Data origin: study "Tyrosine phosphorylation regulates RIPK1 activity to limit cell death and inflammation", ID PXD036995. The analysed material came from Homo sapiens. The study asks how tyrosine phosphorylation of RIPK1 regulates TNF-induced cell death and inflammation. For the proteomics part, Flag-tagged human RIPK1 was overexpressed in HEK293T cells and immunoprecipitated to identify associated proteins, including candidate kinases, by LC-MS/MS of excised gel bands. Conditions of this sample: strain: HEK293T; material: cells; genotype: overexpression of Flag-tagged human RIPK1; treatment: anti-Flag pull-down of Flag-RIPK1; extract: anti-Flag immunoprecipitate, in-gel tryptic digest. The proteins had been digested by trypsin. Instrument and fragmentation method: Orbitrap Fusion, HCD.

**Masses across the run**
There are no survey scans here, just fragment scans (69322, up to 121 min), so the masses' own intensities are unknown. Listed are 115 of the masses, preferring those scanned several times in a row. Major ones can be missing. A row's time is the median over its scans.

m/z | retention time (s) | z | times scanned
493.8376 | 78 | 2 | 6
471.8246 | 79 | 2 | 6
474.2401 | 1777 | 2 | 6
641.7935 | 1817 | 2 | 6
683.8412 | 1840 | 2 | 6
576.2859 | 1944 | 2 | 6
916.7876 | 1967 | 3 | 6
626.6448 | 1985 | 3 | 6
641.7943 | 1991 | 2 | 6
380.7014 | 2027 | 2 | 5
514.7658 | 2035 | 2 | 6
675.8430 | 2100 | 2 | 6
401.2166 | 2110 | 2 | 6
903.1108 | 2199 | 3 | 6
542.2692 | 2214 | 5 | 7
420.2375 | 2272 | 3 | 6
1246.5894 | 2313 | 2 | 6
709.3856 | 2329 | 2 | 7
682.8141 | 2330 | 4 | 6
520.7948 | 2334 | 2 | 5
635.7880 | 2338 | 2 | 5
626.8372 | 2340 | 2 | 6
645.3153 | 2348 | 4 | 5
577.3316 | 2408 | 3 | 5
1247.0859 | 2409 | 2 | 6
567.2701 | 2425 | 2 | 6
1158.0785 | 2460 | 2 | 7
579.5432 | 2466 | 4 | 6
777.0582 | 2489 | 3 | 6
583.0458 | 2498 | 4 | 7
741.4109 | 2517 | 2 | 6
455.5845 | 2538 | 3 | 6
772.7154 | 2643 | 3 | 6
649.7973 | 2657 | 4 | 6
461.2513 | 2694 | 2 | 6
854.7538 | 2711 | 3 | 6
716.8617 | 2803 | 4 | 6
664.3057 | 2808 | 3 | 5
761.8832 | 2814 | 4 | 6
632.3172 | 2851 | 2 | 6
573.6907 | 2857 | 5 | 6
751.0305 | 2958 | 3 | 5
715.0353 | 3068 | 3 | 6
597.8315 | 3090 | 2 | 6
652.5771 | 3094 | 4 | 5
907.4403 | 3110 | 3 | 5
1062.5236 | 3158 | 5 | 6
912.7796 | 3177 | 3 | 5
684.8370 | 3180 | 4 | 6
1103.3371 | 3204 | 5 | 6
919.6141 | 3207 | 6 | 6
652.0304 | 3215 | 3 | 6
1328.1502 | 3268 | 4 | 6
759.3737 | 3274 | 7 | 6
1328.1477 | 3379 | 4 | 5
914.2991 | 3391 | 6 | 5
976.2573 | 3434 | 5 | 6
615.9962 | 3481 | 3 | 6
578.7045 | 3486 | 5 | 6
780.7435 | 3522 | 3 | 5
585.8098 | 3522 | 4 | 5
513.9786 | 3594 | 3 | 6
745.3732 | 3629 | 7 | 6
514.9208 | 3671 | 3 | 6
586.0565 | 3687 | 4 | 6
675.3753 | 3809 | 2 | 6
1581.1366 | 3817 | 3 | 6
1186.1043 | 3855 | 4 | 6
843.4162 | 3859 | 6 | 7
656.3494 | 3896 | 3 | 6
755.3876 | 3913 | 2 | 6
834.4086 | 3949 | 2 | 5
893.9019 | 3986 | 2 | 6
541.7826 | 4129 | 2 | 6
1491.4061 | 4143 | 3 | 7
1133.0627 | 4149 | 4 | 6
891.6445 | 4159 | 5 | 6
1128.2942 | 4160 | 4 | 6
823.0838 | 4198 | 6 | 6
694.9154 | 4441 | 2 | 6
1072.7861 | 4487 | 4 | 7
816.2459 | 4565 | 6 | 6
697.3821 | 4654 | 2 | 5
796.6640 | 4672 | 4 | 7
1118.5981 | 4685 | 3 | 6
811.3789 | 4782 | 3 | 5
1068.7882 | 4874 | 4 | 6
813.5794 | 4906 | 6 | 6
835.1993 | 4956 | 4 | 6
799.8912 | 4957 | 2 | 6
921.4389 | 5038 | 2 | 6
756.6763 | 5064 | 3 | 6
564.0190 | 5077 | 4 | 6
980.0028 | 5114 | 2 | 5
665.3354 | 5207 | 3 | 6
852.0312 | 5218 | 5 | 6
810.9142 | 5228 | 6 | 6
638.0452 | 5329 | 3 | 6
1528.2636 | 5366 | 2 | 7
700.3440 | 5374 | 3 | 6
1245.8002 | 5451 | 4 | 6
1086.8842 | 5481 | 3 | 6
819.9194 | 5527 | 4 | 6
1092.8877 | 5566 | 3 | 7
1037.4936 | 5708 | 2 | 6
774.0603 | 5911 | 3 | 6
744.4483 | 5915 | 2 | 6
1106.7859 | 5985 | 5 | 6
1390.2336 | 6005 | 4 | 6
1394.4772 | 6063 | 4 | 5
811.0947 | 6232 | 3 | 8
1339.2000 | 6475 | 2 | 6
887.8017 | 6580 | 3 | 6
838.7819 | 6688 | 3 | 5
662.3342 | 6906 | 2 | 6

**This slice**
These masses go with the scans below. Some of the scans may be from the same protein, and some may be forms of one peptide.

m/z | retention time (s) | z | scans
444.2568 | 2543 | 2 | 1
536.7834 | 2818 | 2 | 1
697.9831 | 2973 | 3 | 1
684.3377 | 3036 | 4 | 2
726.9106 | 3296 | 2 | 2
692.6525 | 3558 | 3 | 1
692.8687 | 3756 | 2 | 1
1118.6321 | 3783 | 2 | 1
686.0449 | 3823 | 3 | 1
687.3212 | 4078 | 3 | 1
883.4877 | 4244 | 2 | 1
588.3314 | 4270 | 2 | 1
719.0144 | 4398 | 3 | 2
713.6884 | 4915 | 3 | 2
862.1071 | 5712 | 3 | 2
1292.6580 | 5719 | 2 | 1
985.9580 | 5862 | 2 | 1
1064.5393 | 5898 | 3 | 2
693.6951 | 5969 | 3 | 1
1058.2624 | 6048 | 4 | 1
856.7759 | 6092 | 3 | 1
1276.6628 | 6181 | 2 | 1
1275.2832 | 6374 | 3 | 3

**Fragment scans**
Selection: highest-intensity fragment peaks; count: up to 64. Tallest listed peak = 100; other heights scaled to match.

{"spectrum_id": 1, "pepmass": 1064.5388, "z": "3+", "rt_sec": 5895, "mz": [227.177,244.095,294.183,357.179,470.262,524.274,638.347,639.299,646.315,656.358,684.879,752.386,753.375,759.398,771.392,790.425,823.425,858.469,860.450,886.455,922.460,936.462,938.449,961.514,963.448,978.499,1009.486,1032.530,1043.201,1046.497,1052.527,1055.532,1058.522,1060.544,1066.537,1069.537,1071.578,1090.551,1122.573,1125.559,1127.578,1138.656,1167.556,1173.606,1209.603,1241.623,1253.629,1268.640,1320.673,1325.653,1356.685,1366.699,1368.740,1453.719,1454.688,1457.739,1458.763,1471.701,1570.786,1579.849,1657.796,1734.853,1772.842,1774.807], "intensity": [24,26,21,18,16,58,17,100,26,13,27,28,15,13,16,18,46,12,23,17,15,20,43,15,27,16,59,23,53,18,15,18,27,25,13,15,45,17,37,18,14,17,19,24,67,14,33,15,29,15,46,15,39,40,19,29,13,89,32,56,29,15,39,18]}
First choice: IPDRPYSLFEGM(+15.99)AGAIHFLSDVLGPETSR [strong]
From: LanC-like protein 2 (LANCL2, Q9NS86)
Ions assigned:
646.315	y6
759.398	y7
858.469	y8
936.462	b17^2+
978.499	y19-H2O^2+
1043.201	p-CH4SO^3+
1058.522	p-H2O^3+
1060.544	y10
1066.537	b19^2+
1071.578	b9-H2O
1125.559	y21^2+
1167.556	b21^2+
1173.606	y11
1320.673	y12
1457.739	y13
1734.853	b16

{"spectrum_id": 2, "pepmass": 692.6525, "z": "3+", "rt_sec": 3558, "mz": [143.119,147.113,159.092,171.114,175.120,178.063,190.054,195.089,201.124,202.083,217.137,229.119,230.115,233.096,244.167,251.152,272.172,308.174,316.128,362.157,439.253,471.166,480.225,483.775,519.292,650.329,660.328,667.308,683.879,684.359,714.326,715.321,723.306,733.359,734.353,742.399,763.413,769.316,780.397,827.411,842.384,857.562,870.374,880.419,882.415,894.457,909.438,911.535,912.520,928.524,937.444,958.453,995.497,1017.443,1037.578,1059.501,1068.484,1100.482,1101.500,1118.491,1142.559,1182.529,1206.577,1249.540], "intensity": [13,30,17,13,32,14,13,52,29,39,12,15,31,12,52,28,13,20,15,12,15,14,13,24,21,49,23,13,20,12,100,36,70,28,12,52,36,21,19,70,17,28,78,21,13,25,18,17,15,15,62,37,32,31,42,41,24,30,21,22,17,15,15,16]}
First choice: GHLGDQDFFTMIGM(+15.99)EHPK [very strong]
From: Xyloside xylosyltransferase 1 (XXYLT1, Q8NBI6)
Ions assigned:
147.113	y1
195.089	b2
244.167	y2
308.174	b3
362.157	b7^2+
471.166	GM(+15.99)EH internal
480.225	b5
650.329	y6-CH4SO
714.326	y6
723.306	b7
763.413	y7-CH4SO
827.411	y7
842.384	a8
870.374	b8
894.457	y8-CH4SO
958.453	y8
995.497	y9-CH4SO
1017.443	b9
1059.501	y9
1100.482	b10-H2O
1118.491	b10
1206.577	y10
1249.540	b11

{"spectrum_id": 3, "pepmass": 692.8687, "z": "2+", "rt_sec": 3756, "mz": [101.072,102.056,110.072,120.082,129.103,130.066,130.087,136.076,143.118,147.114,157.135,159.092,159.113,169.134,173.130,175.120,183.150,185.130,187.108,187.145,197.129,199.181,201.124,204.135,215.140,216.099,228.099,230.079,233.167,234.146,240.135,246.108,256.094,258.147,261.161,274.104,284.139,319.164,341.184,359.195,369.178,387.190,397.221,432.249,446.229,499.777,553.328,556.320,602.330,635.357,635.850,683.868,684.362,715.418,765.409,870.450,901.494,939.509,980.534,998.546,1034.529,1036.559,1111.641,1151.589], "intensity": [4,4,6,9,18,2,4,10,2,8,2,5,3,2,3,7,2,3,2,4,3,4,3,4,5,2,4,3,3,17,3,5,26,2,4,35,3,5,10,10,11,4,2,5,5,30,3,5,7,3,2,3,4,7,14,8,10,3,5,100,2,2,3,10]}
First choice: not identified

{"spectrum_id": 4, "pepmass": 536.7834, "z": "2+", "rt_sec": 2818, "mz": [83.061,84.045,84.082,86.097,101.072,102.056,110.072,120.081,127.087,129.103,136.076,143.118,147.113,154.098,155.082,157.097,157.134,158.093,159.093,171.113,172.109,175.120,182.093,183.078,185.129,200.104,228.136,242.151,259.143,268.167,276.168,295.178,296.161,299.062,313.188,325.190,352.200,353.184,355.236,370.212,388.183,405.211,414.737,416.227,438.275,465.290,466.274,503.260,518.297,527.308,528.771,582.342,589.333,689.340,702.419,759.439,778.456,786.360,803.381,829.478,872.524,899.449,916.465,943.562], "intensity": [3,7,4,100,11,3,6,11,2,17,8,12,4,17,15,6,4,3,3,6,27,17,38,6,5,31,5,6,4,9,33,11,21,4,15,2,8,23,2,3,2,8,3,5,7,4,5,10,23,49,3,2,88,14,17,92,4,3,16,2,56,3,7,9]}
First choice: GVLNWSSGPR [very strong]
From: Elongator complex protein 2 (ELP2, Q6IA86)
Ions assigned:
86.097	Imm-L/I
129.103	a2
157.097	b2
158.093	y1-NH3
159.093	Imm-W
175.120	y1
416.227	y4
503.260	y5
689.340	y6
786.360	y7-NH3
803.381	y7
899.449	y8-NH3
916.465	y8
Looks chimeric with: QAIGIALETR, charge 2, m/z 536.32; its peaks: b2 200.104, y2 276.168, b3 313.188, b4 370.212, y3 405.211, y4 518.297, y5 589.333, y6 702.419, y7 759.439, y8 872.524, y9 943.562

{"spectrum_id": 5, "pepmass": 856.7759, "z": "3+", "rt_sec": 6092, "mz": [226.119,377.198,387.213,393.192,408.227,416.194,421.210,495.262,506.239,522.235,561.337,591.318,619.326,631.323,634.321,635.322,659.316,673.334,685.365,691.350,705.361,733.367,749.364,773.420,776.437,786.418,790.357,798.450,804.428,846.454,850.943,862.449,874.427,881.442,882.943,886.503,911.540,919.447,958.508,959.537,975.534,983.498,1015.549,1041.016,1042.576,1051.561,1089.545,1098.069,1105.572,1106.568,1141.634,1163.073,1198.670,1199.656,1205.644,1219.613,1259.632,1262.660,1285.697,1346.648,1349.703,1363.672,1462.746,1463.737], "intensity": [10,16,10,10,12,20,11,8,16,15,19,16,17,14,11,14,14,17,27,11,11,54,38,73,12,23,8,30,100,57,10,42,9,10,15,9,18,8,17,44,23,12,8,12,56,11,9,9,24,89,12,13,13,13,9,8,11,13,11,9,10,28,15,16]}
First choice: VGGPPPEGLPGFNSGVMLLNLEAM(+15.99)R [weak] / VGGPPPEGLPGFNSGVM(+15.99)LLNLEAMR [weak]
The doubt is over which residue is modified.
From: Xyloside xylosyltransferase 1 (XXYLT1, Q8NBI6)
Ions assigned (best match):
393.192	y3
408.227	b5
416.194	PGFN internal
421.210	PPPE internal
522.235	y4
591.318	PPPEGL internal
634.321	b7
635.322	y5
673.334	b8-H2O
685.365	y6-CH4SO
691.350	b8
749.364	y6
776.437	a9
786.418	b9-H2O
798.450	y7-CH4SO
804.428	b9
850.943	y16-CH4SO^2+
862.449	y7
874.427	y16-NH3^2+
882.943	y16^2+
911.540	y8-CH4SO
958.508	b11
975.534	y8
1042.576	y9-CH4SO
1089.545	y9-NH3
1105.572	b12
1106.568	y9
1198.670	y11-CH4SO
1205.644	y10
1219.613	b13
1262.660	y11
1285.697	y12-CH4SO
1346.648	b15-NH3
1349.703	y12
1363.672	b15
1462.746	b16
1463.737	y13

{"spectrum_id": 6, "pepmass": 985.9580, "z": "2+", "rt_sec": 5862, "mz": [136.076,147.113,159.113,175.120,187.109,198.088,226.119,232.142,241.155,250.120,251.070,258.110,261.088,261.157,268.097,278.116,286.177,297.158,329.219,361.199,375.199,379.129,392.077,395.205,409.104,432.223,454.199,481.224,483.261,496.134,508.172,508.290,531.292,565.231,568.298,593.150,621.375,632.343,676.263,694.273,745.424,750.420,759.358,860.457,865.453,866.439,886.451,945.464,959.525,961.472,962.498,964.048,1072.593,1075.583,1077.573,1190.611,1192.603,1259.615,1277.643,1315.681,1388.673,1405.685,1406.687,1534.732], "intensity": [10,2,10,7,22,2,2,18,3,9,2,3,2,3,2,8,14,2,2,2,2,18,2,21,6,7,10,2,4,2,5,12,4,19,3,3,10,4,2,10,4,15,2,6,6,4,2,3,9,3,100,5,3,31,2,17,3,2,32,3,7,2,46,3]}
First choice: SVVC(+47.98)QESDLPDELLYGR [strong]
From: LanC-like protein 2 (LANCL2, Q9NS86)
Ions assigned:
136.076	Imm-Y
159.113	a2
175.120	y1
187.109	b2
232.142	y2
251.070	VC(+47.98) internal
258.110	QE internal
286.177	b3
379.129	VC(+47.98)Q internal
395.205	y3
409.104	C(+47.98)QE internal
496.134	C(+47.98)QES internal
508.172	VC(+47.98)QE internal
508.290	y4
565.231	b5
568.298	PDELL internal
621.375	y5
676.263	b6-H2O
694.273	b6
750.420	y6
759.358	y13-NH3^2+
865.453	y7
945.464	y8-NH3
962.498	y8
1075.583	y9
1190.611	y10
1277.643	y11
1388.673	y12-H2O
1406.687	y12

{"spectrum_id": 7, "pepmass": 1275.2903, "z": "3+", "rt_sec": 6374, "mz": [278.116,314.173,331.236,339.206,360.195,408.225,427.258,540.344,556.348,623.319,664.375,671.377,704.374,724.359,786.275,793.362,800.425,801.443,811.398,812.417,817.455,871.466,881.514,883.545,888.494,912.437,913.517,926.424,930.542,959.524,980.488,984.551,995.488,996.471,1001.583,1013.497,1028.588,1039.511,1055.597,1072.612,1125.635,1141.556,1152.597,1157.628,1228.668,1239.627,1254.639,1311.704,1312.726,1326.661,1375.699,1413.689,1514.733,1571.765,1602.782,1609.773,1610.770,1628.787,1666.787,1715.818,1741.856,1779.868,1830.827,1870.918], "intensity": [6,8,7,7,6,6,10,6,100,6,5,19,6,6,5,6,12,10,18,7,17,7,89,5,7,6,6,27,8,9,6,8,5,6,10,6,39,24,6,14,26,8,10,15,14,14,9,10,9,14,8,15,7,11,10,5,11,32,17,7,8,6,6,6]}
First choice: ALELLNYLAALNDDGDLTELGSMM(+31.99)AEFPLDPQLAK [weak] / ALELLNYLAALNDDGDLTELGSM(+31.99)MAEFPLDPQLAK [very weak]
The doubt is over which residue is modified.
From: ATP-dependent RNA helicase DHX15 (DHX15, O43143)
Ions assigned (best match):
278.116	NY internal
314.173	b3
331.236	y3
339.206	PQL internal
427.258	b4
540.344	b5
556.348	y5
664.375	PLDPQL internal
671.377	y6
800.425	b7-NH3
817.455	b7
881.514	y8
913.517	b8-NH3
930.542	b8
984.551	b9-NH3
1001.583	b9
1028.588	y9
1072.612	b10
1157.628	y10
1228.668	y11
1609.773	y14
1666.787	y15
1779.868	y16

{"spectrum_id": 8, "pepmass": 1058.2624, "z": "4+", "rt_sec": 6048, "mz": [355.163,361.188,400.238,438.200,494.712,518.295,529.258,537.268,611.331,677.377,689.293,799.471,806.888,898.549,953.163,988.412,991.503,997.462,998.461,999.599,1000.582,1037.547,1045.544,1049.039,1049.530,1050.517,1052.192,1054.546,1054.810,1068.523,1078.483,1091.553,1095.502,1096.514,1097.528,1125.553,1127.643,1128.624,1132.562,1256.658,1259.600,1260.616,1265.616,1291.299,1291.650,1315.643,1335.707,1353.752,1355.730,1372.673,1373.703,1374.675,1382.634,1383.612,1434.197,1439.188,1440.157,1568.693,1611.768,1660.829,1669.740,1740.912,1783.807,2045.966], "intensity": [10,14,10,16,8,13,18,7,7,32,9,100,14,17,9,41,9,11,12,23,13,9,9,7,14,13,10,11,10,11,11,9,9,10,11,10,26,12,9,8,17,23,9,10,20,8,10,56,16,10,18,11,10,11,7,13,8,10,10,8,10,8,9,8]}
First choice: NFVENFC(+57.02)AITGQSLNHVLC(+57.02)NQDSDLPEGATVPALGLSNK [strong]
From: Elongator complex protein 2 (ELP2, Q6IA86)
Ions assigned:
355.163	PEGA internal
361.188	b3
400.238	y8^2+
518.295	y5
677.377	y14^2+
799.471	y8
898.549	y9
999.599	y10
1078.483	b9-NH3
1095.502	b9
1096.514	b9 M+1
1127.643	y12
1259.600	y24-NH3^2+
1335.707	y14-H2O
1353.752	y14
1372.673	y38^3+
1382.634	b24^2+

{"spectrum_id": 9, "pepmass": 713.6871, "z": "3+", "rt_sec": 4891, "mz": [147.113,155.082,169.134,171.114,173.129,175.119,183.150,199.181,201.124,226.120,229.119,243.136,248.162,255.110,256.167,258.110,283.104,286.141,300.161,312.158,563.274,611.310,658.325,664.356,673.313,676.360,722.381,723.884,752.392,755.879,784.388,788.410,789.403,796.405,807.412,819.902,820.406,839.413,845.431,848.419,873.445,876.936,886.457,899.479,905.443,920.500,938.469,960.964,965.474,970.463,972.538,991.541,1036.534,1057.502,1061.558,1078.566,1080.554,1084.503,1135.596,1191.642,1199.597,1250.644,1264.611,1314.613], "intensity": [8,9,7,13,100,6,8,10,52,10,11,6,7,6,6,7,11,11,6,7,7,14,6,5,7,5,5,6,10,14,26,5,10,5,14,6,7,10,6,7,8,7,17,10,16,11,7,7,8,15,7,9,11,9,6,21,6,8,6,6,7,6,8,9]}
First choice: SLEGGGAGPVDYHLLM(+15.99)MFTK [weak] / SLEGGGAGPVDYHLLMM(+15.99)FTK [weak]
The doubt is over which residue is modified.
From: Xyloside xylosyltransferase 1 (XXYLT1, Q8NBI6)
Ions assigned (best match):
147.113	y1
155.082	GP internal
173.129	a2
201.124	b2
226.120	AGP internal
243.136	LE internal
248.162	y2
312.158	b3-H2O
673.313	y5
723.884	y12-CH4SO^2+
752.392	y13-CH4SO^2+
755.879	y12^2+
784.388	y13^2+
807.412	b10-H2O
819.902	y14^2+
820.406	y14^2+ M+1
839.413	y15-H2O^2+
848.419	y15^2+
873.445	y17-CH4SO^2+
876.936	y16^2+
899.479	y7
905.443	y17^2+
960.964	y18-H2O^2+
972.538	y8-CH4SO
1036.534	y8
1135.596	y9-CH4SO
1199.597	y9
1314.613	y10

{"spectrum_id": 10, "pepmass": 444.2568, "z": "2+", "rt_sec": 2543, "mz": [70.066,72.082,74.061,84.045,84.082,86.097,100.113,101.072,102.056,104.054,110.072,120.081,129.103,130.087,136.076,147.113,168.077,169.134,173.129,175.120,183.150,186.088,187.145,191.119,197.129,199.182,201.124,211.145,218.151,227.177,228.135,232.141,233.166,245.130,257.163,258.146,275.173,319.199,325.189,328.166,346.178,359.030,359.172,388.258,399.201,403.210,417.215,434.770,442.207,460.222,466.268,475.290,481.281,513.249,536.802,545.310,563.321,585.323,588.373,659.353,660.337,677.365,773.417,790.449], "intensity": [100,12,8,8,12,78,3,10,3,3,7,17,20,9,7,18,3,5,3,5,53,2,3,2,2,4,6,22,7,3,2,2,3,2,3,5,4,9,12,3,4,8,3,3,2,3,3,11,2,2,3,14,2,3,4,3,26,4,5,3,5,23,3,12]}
First choice: PLNPFTAK [strong]
Ions assigned:
70.066	Imm-P
74.061	Imm-T
84.082	Imm-K-NH3
86.097	Imm-L/I
120.081	Imm-F
129.103	y1-H2O
130.087	y1-NH3
147.113	y1
183.150	a2
201.124	y2-NH3
211.145	b2
218.151	y2
228.135	LN internal
245.130	PF internal
319.199	y3
325.189	b3
328.166	PFT-H2O internal
346.178	PFT internal
359.172	NPF internal
417.215	PFTA internal
460.222	NPFT internal
466.268	y4
545.310	y5-H2O
563.321	y5
659.353	y6-H2O
660.337	y6-NH3
677.365	y6
773.417	y7-NH3
790.449	y7

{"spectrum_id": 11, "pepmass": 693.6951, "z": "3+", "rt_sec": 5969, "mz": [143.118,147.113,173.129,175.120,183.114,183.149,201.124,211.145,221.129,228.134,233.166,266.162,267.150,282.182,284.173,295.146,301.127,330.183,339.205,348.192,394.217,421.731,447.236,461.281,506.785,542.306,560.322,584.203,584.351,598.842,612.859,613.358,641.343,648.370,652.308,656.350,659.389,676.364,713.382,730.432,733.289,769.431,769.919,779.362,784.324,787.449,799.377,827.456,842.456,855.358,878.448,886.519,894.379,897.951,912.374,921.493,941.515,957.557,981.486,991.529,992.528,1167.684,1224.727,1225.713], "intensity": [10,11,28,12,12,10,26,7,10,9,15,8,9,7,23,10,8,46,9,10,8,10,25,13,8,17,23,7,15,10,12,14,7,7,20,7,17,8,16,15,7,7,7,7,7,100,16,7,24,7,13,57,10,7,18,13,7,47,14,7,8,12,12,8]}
First choice: VTFLC(+47.98)GDAGPLAVGAVIYHK [strong]
From: LanC-like protein 2 (LANCL2, Q9NS86)
Ions assigned:
147.113	y1
173.129	a2
183.114	b2-H2O
183.149	PL-CO internal
201.124	b2
211.145	PL internal
228.134	AVG internal
266.162	y2-H2O
267.150	y2-NH3
282.182	PLA internal
284.173	y2
330.183	b3-H2O
339.205	AGPL internal
348.192	b3
447.236	y3
461.281	b4
560.322	y4
584.351	y11^2+
612.859	y12^2+
613.358	y12^2+ M+1
648.370	y13^2+
659.389	y5
730.432	y6
784.324	b7
787.449	y7
855.358	b8
886.519	y8
894.379	b9-H2O
912.374	b9
957.557	y9
981.486	y19-H2O^2+
1167.684	y11
1224.727	y12

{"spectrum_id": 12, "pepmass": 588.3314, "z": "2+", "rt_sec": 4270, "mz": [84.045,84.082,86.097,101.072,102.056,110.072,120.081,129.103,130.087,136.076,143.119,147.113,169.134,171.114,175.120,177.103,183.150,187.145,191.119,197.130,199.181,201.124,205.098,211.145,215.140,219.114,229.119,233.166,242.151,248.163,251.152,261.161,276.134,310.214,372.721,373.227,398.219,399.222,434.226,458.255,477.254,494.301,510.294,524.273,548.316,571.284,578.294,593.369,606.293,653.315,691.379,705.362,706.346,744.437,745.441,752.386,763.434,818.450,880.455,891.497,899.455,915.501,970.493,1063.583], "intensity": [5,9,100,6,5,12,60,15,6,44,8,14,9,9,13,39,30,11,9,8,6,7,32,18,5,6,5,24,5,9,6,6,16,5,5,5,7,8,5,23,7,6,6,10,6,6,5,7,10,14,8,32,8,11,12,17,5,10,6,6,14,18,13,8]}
First choice: LFPIVEAMQK [very strong]
From: Xyloside xylosyltransferase 1 (XXYLT1, Q8NBI6)
Ions assigned:
84.045	Imm-E-H2O
84.082	Imm-K-NH3
86.097	Imm-L/I
101.072	Imm-Q
102.056	Imm-E
120.081	Imm-F
129.103	y1-H2O
130.087	y1-NH3
147.113	y1
233.166	a2
261.161	b2
310.214	PIV internal
458.255	y8^2+
477.254	y4
510.294	PIVEA internal
606.293	y5
705.362	y6
818.450	y7
915.501	y8

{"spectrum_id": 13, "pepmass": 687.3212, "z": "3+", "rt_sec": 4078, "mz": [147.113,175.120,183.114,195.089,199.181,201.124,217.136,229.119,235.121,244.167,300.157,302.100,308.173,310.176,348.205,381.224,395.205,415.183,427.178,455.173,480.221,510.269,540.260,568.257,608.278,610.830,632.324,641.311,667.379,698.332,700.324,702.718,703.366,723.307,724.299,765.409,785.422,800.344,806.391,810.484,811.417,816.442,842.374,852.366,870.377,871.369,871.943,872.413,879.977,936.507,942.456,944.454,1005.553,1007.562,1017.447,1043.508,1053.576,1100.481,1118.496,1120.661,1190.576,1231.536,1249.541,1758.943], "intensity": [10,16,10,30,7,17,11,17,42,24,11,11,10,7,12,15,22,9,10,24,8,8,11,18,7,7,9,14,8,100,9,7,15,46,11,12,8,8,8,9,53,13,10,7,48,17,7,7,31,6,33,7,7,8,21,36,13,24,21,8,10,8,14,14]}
Against scan 2, this peptide measures about 15.99 Da lighter. Recurring here: that scan's b5, b7, b8, b9, b10, b11, y1 and y2. Moved by the same mass: scan 2's y6 to 698.332, y7 to 811.417, y8 to 942.456, y9 to 1043.508, y10 to 1190.576.
First choice: GHLGDQDFFTMIGMEHPK [very strong]
From: Xyloside xylosyltransferase 1 (XXYLT1, Q8NBI6)
Ions assigned:
147.113	y1
195.089	b2
235.121	HP internal
244.167	y2
308.173	b3
381.224	y3
427.178	b8-NH3^2+
455.173	GMEH internal
480.221	b5
510.269	y4
608.278	b6
641.311	y5
698.332	y6
723.307	b7
811.417	y7
852.366	b8-H2O
870.377	b8
942.456	y8
1017.447	b9
1043.508	y9
1100.481	b10-H2O
1118.496	b10
1190.576	y10
1231.536	b11-H2O
1249.541	b11

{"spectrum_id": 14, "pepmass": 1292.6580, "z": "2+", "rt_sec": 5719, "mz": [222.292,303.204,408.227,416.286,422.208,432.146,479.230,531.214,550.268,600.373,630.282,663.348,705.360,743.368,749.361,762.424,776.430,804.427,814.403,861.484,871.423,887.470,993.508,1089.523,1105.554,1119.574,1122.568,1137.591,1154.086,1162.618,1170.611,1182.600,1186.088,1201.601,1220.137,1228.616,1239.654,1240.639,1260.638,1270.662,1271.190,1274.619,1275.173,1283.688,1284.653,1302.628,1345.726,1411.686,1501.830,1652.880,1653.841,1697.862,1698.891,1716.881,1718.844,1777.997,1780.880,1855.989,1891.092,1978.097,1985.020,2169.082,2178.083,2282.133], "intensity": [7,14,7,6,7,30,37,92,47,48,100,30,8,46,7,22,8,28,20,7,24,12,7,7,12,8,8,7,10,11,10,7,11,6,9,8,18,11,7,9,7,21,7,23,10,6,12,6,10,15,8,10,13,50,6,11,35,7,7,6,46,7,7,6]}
First choice: VGGPPPEGLPGFNSGVM(+15.99)LLNLEAM(+15.99)R [strong]
From: Xyloside xylosyltransferase 1 (XXYLT1, Q8NBI6)
Ions assigned:
408.227	b5
749.361	y6
776.430	a9
804.427	b9
1105.554	b12
1122.568	y9
1186.088	y22^2+
1201.601	b13-H2O
1260.638	y11-H2O
1716.881	y16-CH4SO
1780.880	y16

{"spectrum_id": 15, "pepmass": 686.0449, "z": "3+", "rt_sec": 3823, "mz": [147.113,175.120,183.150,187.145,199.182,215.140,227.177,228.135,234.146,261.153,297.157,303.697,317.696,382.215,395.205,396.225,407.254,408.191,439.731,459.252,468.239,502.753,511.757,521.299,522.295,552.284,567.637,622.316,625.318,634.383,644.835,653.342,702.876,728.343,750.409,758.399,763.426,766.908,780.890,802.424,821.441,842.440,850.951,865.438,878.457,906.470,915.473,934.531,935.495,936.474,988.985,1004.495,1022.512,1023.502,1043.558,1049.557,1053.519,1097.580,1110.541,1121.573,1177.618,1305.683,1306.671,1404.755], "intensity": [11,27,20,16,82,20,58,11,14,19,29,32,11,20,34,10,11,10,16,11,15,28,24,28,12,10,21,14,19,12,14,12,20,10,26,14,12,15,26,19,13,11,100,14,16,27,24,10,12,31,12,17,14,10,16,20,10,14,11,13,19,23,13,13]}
First choice: LLEPAQVQQLADKYHFR [very strong]
From: Xyloside xylosyltransferase 1 (XXYLT1, Q8NBI6)
Ions assigned:
175.120	y1
199.182	a2
227.177	b2
228.135	QV internal
297.157	PAQ internal
396.225	PAQV internal
459.252	y3
567.637	y14^3+
622.316	y4
644.835	y10-NH3^2+
653.342	y10^2+
702.876	y11^2+
750.409	y5
758.399	y12-NH3^2+
766.908	y12^2+
802.424	y13^2+
842.440	y14-NH3^2+
850.951	y14^2+
865.438	y6
906.470	y15-H2O^2+
915.473	y15^2+
936.474	y7
1049.557	y8
1177.618	y9
1305.683	y10
1404.755	y11

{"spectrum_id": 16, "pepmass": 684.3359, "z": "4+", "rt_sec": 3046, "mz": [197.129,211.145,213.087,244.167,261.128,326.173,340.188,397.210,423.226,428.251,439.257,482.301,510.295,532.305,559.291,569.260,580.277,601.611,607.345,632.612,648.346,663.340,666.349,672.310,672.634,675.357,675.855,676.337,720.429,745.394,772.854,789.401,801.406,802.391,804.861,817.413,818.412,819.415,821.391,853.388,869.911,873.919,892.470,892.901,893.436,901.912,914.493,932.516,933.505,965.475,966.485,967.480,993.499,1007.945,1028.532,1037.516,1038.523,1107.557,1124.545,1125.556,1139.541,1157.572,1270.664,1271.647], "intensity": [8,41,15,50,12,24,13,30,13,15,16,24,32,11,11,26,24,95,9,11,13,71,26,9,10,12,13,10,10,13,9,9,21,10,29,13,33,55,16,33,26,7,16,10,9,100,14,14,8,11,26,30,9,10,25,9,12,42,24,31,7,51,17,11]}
First choice: APLDIPIPDPPPKDDEM(+15.99)ETDKQEK [strong]
From: Proteasome activator complex subunit 2 (PSME2, Q9UL46)
Ions assigned:
326.173	PLD internal
397.210	b4
423.226	PIPD internal
439.257	PLDI internal
482.301	a5
510.295	b5
532.305	y4
569.260	y14^3+
601.611	y15^3+
607.345	b6
672.310	y17^3+
720.429	b7
804.861	y13^2+
821.391	y14-CH4SO^2+
853.388	y14^2+
869.911	y15-CH4SO^2+
892.901	y15-H2O^2+
901.912	y15^2+
914.493	b9-H2O
932.516	b9
1007.945	y17^2+
Looks chimeric with: PLENLEEEGLPK, charge 2, m/z 684.37; its peaks: b2 211.145, y2 244.167, b3 340.188, y7 801.406, y9 1028.532, b10 1124.545, y10 1157.572, y11 1270.664

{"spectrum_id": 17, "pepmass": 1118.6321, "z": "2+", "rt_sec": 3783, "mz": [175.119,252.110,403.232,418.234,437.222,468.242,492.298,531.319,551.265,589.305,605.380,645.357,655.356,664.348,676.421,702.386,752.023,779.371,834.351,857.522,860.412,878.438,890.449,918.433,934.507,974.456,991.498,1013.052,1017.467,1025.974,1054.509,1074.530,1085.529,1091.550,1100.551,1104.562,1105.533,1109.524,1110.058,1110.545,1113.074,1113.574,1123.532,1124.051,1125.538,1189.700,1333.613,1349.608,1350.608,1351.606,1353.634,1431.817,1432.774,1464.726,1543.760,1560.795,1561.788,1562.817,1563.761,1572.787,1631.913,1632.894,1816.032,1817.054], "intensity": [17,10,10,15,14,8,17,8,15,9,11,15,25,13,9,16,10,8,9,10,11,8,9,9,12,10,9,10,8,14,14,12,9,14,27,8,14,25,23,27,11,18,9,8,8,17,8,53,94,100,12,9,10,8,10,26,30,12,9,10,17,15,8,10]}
First choice: LVHAALAEELGGPVHALAIQAR [strong]
From: BolA-like protein 1 (BOLA1, Q9Y3E2)
Ions assigned:
175.119	y1
492.298	b5
605.380	b6
676.421	b7
934.507	b9
1189.700	y12
1431.817	y14
1631.913	y16
1816.032	y18

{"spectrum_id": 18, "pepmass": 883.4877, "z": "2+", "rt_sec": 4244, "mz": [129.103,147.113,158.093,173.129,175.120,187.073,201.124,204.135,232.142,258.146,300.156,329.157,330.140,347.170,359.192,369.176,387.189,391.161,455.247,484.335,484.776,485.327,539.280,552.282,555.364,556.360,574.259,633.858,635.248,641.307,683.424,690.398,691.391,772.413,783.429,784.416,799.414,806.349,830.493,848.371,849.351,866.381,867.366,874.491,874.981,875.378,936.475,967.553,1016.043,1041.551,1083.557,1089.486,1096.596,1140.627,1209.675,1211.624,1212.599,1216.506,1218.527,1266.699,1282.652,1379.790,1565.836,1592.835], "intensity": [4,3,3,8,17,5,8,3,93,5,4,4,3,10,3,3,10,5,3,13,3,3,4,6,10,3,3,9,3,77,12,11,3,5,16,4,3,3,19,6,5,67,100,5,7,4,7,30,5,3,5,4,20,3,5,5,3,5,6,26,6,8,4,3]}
First choice: SLGELGLEHFQAPLVR [very strong]
From: Opioid growth factor receptor (OGFR, Q9NZT2)
Ions assigned:
158.093	y1-NH3
173.129	a2
175.120	y1
201.124	b2
258.146	b3
300.156	LGE internal
359.192	a4
369.176	b4-H2O
387.189	b4
539.280	b6-H2O
555.364	y5
633.858	y11^2+
683.424	y6
690.398	y12^2+
783.429	y14^2+
799.414	b8
830.493	y7
874.491	p-H2O^2+
874.981	p-NH3^2+
936.475	b9
967.553	y8
1083.557	b10
1096.596	y9
1209.675	y10
1211.624	b11
1266.699	y11
1282.652	b12
1379.790	y12
1565.836	y14

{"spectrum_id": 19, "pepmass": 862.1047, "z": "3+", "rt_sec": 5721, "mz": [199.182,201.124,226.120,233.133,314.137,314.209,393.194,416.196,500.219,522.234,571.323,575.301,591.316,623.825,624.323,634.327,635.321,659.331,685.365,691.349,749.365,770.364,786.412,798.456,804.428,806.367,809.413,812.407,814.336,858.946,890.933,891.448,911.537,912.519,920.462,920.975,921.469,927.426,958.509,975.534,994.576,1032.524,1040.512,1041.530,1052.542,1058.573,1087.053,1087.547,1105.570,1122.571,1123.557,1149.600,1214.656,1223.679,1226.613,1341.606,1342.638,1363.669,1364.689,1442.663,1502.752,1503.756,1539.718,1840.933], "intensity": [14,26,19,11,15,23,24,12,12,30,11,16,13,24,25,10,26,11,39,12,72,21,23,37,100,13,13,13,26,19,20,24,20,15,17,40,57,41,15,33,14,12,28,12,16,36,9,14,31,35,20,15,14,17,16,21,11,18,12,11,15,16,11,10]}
Same neutral mass as scan 14, at another charge and at about the same time. Shared peaks include scan 14's b9, b12, y6 and y9.
First choice: VGGPPPEGLPGFNSGVM(+15.99)LLNLEAM(+15.99)R [very strong]
From: Xyloside xylosyltransferase 1 (XXYLT1, Q8NBI6)
Ions assigned:
393.194	y3
416.196	PGFN internal
522.234	y4
571.323	y5-CH4SO
591.316	PPPEGL internal
634.327	b7
635.321	y5
685.365	y6-CH4SO
691.349	b8
749.365	y6
786.412	b9-H2O
798.456	y7-CH4SO
804.428	b9
858.946	y16-CH4SO^2+
890.933	y16^2+
911.537	y8-CH4SO
958.509	b11
975.534	y8
1040.512	y19^2+
1058.573	y9-CH4SO
1087.547	b12-H2O
1105.570	b12
1122.571	y9
1214.656	y11-CH4SO
1363.669	b15

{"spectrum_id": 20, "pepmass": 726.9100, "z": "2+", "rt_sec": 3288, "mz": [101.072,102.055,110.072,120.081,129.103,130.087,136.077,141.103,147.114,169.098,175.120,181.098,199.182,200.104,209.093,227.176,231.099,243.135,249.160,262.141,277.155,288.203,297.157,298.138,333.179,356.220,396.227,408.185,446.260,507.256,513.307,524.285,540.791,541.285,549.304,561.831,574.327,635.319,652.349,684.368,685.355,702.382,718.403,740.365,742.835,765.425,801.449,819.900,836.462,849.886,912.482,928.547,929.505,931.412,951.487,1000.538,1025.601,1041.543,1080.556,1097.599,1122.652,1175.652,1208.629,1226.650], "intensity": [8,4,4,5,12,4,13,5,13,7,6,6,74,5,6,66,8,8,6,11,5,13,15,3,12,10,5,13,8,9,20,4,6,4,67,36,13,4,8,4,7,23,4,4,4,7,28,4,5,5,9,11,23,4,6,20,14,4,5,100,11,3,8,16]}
Against scan 15, the neutral mass is about 603.31 Da lighter. Recurring here: that scan's b2. Shifted by that mass, divided by the ion's charge: scan 15's y8 to 446.260 (y4 here), y10 to 702.382 (y6 here), y11 to 801.449 (y7 here), y14^2+ to 549.304 (y10^2+ here).
First choice: LLEPAQVQQLADK [very strong]
From: Xyloside xylosyltransferase 1 (XXYLT1, Q8NBI6)
Ions assigned:
101.072	Imm-Q
102.055	Imm-E
129.103	y1-H2O
130.087	y1-NH3
141.103	PA-CO internal
147.114	y1
169.098	PA internal
199.182	a2
200.104	AQ internal
227.176	b2
243.135	LE internal
262.141	y2
297.157	PAQ internal
333.179	y3
356.220	b3
396.227	PAQV internal
446.260	y4
524.285	PAQVQ internal
540.791	y10-NH3^2+
549.304	y10^2+
574.327	y5
652.349	PAQVQQ internal
684.368	y6-H2O
685.355	y6-NH3
702.382	y6
718.403	p-NH3^2+
801.449	y7
912.482	y8-NH3
929.505	y8
1000.538	y9
1097.599	y10
1208.629	y11-H2O
1226.650	y11

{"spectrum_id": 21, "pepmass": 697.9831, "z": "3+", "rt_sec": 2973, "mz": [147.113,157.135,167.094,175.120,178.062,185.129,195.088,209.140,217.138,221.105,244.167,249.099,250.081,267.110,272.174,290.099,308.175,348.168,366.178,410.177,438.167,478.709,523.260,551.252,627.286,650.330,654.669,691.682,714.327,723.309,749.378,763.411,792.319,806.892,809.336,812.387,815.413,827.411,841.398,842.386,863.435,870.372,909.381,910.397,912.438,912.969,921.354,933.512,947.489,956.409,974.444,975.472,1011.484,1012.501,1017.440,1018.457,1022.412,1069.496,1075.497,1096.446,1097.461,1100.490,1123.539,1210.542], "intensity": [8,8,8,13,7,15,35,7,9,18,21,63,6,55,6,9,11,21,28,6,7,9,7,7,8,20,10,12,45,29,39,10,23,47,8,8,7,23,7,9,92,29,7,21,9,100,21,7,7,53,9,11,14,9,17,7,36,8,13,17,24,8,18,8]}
Compared with scan 2, this peptide measures about 15.99 Da heavier. The peaks in common include scan 2's b3, b7, b8, b9, y1, y2, y6 and y7. Shifted by that mass: that scan's y8 to 974.444, y9 to 1075.497.
First choice: GHLGDQDFFTM(+15.99)IGM(+15.99)EHPK [very strong]
From: Xyloside xylosyltransferase 1 (XXYLT1, Q8NBI6)
Ions assigned:
147.113	y1
167.094	a2
195.088	b2
244.167	y2
308.175	b3
650.330	y6-CH4SO
714.327	y6
723.309	b7
763.411	y7-CH4SO
827.411	y7
842.386	a8
870.372	b8
974.444	y8
1017.440	b9
1075.497	y9
1100.490	b10-H2O

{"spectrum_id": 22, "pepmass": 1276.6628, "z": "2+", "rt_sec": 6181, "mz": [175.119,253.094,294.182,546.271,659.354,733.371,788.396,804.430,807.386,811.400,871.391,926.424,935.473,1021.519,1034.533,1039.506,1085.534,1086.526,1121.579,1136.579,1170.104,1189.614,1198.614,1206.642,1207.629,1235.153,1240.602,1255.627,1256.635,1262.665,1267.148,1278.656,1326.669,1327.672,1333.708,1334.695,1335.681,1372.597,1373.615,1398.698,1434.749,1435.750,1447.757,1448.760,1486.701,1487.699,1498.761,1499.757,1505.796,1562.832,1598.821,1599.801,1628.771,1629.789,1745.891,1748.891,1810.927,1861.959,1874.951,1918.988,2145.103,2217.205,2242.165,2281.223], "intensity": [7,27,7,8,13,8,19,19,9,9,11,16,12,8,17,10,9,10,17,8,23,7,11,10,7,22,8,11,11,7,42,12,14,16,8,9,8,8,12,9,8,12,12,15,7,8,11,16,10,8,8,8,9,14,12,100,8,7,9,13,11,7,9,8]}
Relative to scan 14, the neutral mass is about 31.99 Da lighter. The peaks in common include scan 14's b9. Shifted by that mass, divided by the ion's charge: scan 14's y16 to 1748.891, y22^2+ to 1170.104.
First choice: VGGPPPEGLPGFNSGVMLLNLEAMR [strong]
From: Xyloside xylosyltransferase 1 (XXYLT1, Q8NBI6)
Ions assigned:
175.119	y1
733.371	y6
804.430	b9
1121.579	y21^2+
1170.104	y22^2+
1189.614	y23-H2O^2+
1198.614	y23^2+
1333.708	y12
1447.757	y13
1448.760	y13 M+1
1748.891	y16
1861.959	y17
1918.988	y18
2145.103	y20
2242.165	y21

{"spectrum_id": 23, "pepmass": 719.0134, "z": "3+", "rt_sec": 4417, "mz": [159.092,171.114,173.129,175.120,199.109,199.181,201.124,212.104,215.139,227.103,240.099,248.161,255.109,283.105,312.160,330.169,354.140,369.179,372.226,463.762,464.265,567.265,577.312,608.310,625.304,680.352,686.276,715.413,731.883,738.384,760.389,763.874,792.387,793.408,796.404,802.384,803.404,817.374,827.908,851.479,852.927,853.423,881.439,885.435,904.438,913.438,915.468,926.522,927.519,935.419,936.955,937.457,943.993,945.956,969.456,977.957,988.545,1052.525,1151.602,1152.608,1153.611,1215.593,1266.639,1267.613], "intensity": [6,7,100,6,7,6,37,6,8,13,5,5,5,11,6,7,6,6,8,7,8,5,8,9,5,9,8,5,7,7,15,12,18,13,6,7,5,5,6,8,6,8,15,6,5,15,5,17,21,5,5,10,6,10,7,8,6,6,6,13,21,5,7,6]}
First choice: SLEGGGAGPVDYHLLM(+15.99)M(+15.99)FTK [very strong]
From: Xyloside xylosyltransferase 1 (XXYLT1, Q8NBI6)
Ions assigned:
173.129	a2
201.124	b2
248.161	y2
312.160	b3-H2O
330.169	b3
369.179	b4-H2O
625.304	y5-CH4SO
738.384	y6-CH4SO
760.389	y13-CH4SO^2+
763.874	y12^2+
792.387	y13^2+
802.384	y6
827.908	y14^2+
881.439	y17-CH4SO^2+
904.438	y17-H2O^2+
913.438	y17^2+
915.468	y7
945.956	y18-CH4SO^2+
969.456	y18-NH3^2+
977.957	y18^2+
1052.525	y8
1151.602	y9-CH4SO
1215.593	y9

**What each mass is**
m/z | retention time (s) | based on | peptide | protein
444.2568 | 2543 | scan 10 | PLNPFTAK | -
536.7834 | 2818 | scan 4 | GVLNWSSGPR | ELP2
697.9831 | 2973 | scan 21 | GHLGDQDFFTM(+15.99)IGM(+15.99)EHPK | XXYLT1
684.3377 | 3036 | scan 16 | APLDIPIPDPPPKDDEM(+15.99)ETDKQEK | PSME2
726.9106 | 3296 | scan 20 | LLEPAQVQQLADK | XXYLT1
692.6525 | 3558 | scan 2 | GHLGDQDFFTMIGM(+15.99)EHPK | XXYLT1
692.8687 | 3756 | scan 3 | not assigned | -
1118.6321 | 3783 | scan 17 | LVHAALAEELGGPVHALAIQAR | BOLA1
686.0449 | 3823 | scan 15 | LLEPAQVQQLADKYHFR | XXYLT1
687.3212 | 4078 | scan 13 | GHLGDQDFFTMIGMEHPK | XXYLT1
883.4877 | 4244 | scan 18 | SLGELGLEHFQAPLVR | OGFR
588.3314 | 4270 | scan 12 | LFPIVEAMQK | XXYLT1
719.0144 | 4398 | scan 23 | SLEGGGAGPVDYHLLM(+15.99)M(+15.99)FTK | XXYLT1
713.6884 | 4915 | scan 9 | SLEGGGAGPVDYHLLM(+15.99)MFTK (site uncertain) | XXYLT1
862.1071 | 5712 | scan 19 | VGGPPPEGLPGFNSGVM(+15.99)LLNLEAM(+15.99)R | XXYLT1
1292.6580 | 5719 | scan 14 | VGGPPPEGLPGFNSGVM(+15.99)LLNLEAM(+15.99)R | XXYLT1
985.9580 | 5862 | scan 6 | SVVC(+47.98)QESDLPDELLYGR | LANCL2
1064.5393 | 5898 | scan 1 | IPDRPYSLFEGM(+15.99)AGAIHFLSDVLGPETSR | LANCL2
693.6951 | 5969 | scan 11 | VTFLC(+47.98)GDAGPLAVGAVIYHK | LANCL2
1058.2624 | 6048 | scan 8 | NFVENFC(+57.02)AITGQSLNHVLC(+57.02)NQDSDLPEGATVPALGLSNK | ELP2
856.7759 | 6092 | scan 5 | VGGPPPEGLPGFNSGVMLLNLEAM(+15.99)R (site uncertain) | XXYLT1
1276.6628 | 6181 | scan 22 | VGGPPPEGLPGFNSGVMLLNLEAMR | XXYLT1
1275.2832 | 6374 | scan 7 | ALELLNYLAALNDDGDLTELGSMM(+31.99)AEFPLDPQLAK (site uncertain) | DHX15

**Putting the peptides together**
- Scans 1, 6 and 11: 3 peptides of LanC-like protein 2 (LANCL2, Q9NS86). These scans cover residues 145-164, 184-200 and 410-438 of its 450 residues.
- Scans 2, 5, 9, 12, 13, 14, 15, 19, 20, 21, 22 and 23: 6 peptides of Xyloside xylosyltransferase 1 (XXYLT1, Q8NBI6). These scans cover residues 88-107, 181-190, 277-301 and 309-343 of its 393 residues.
- Scans 4 and 8: 2 peptides of Elongator complex protein 2 (ELP2, Q6IA86). These scans cover residues 20-29 and 469-507 of its 826 residues.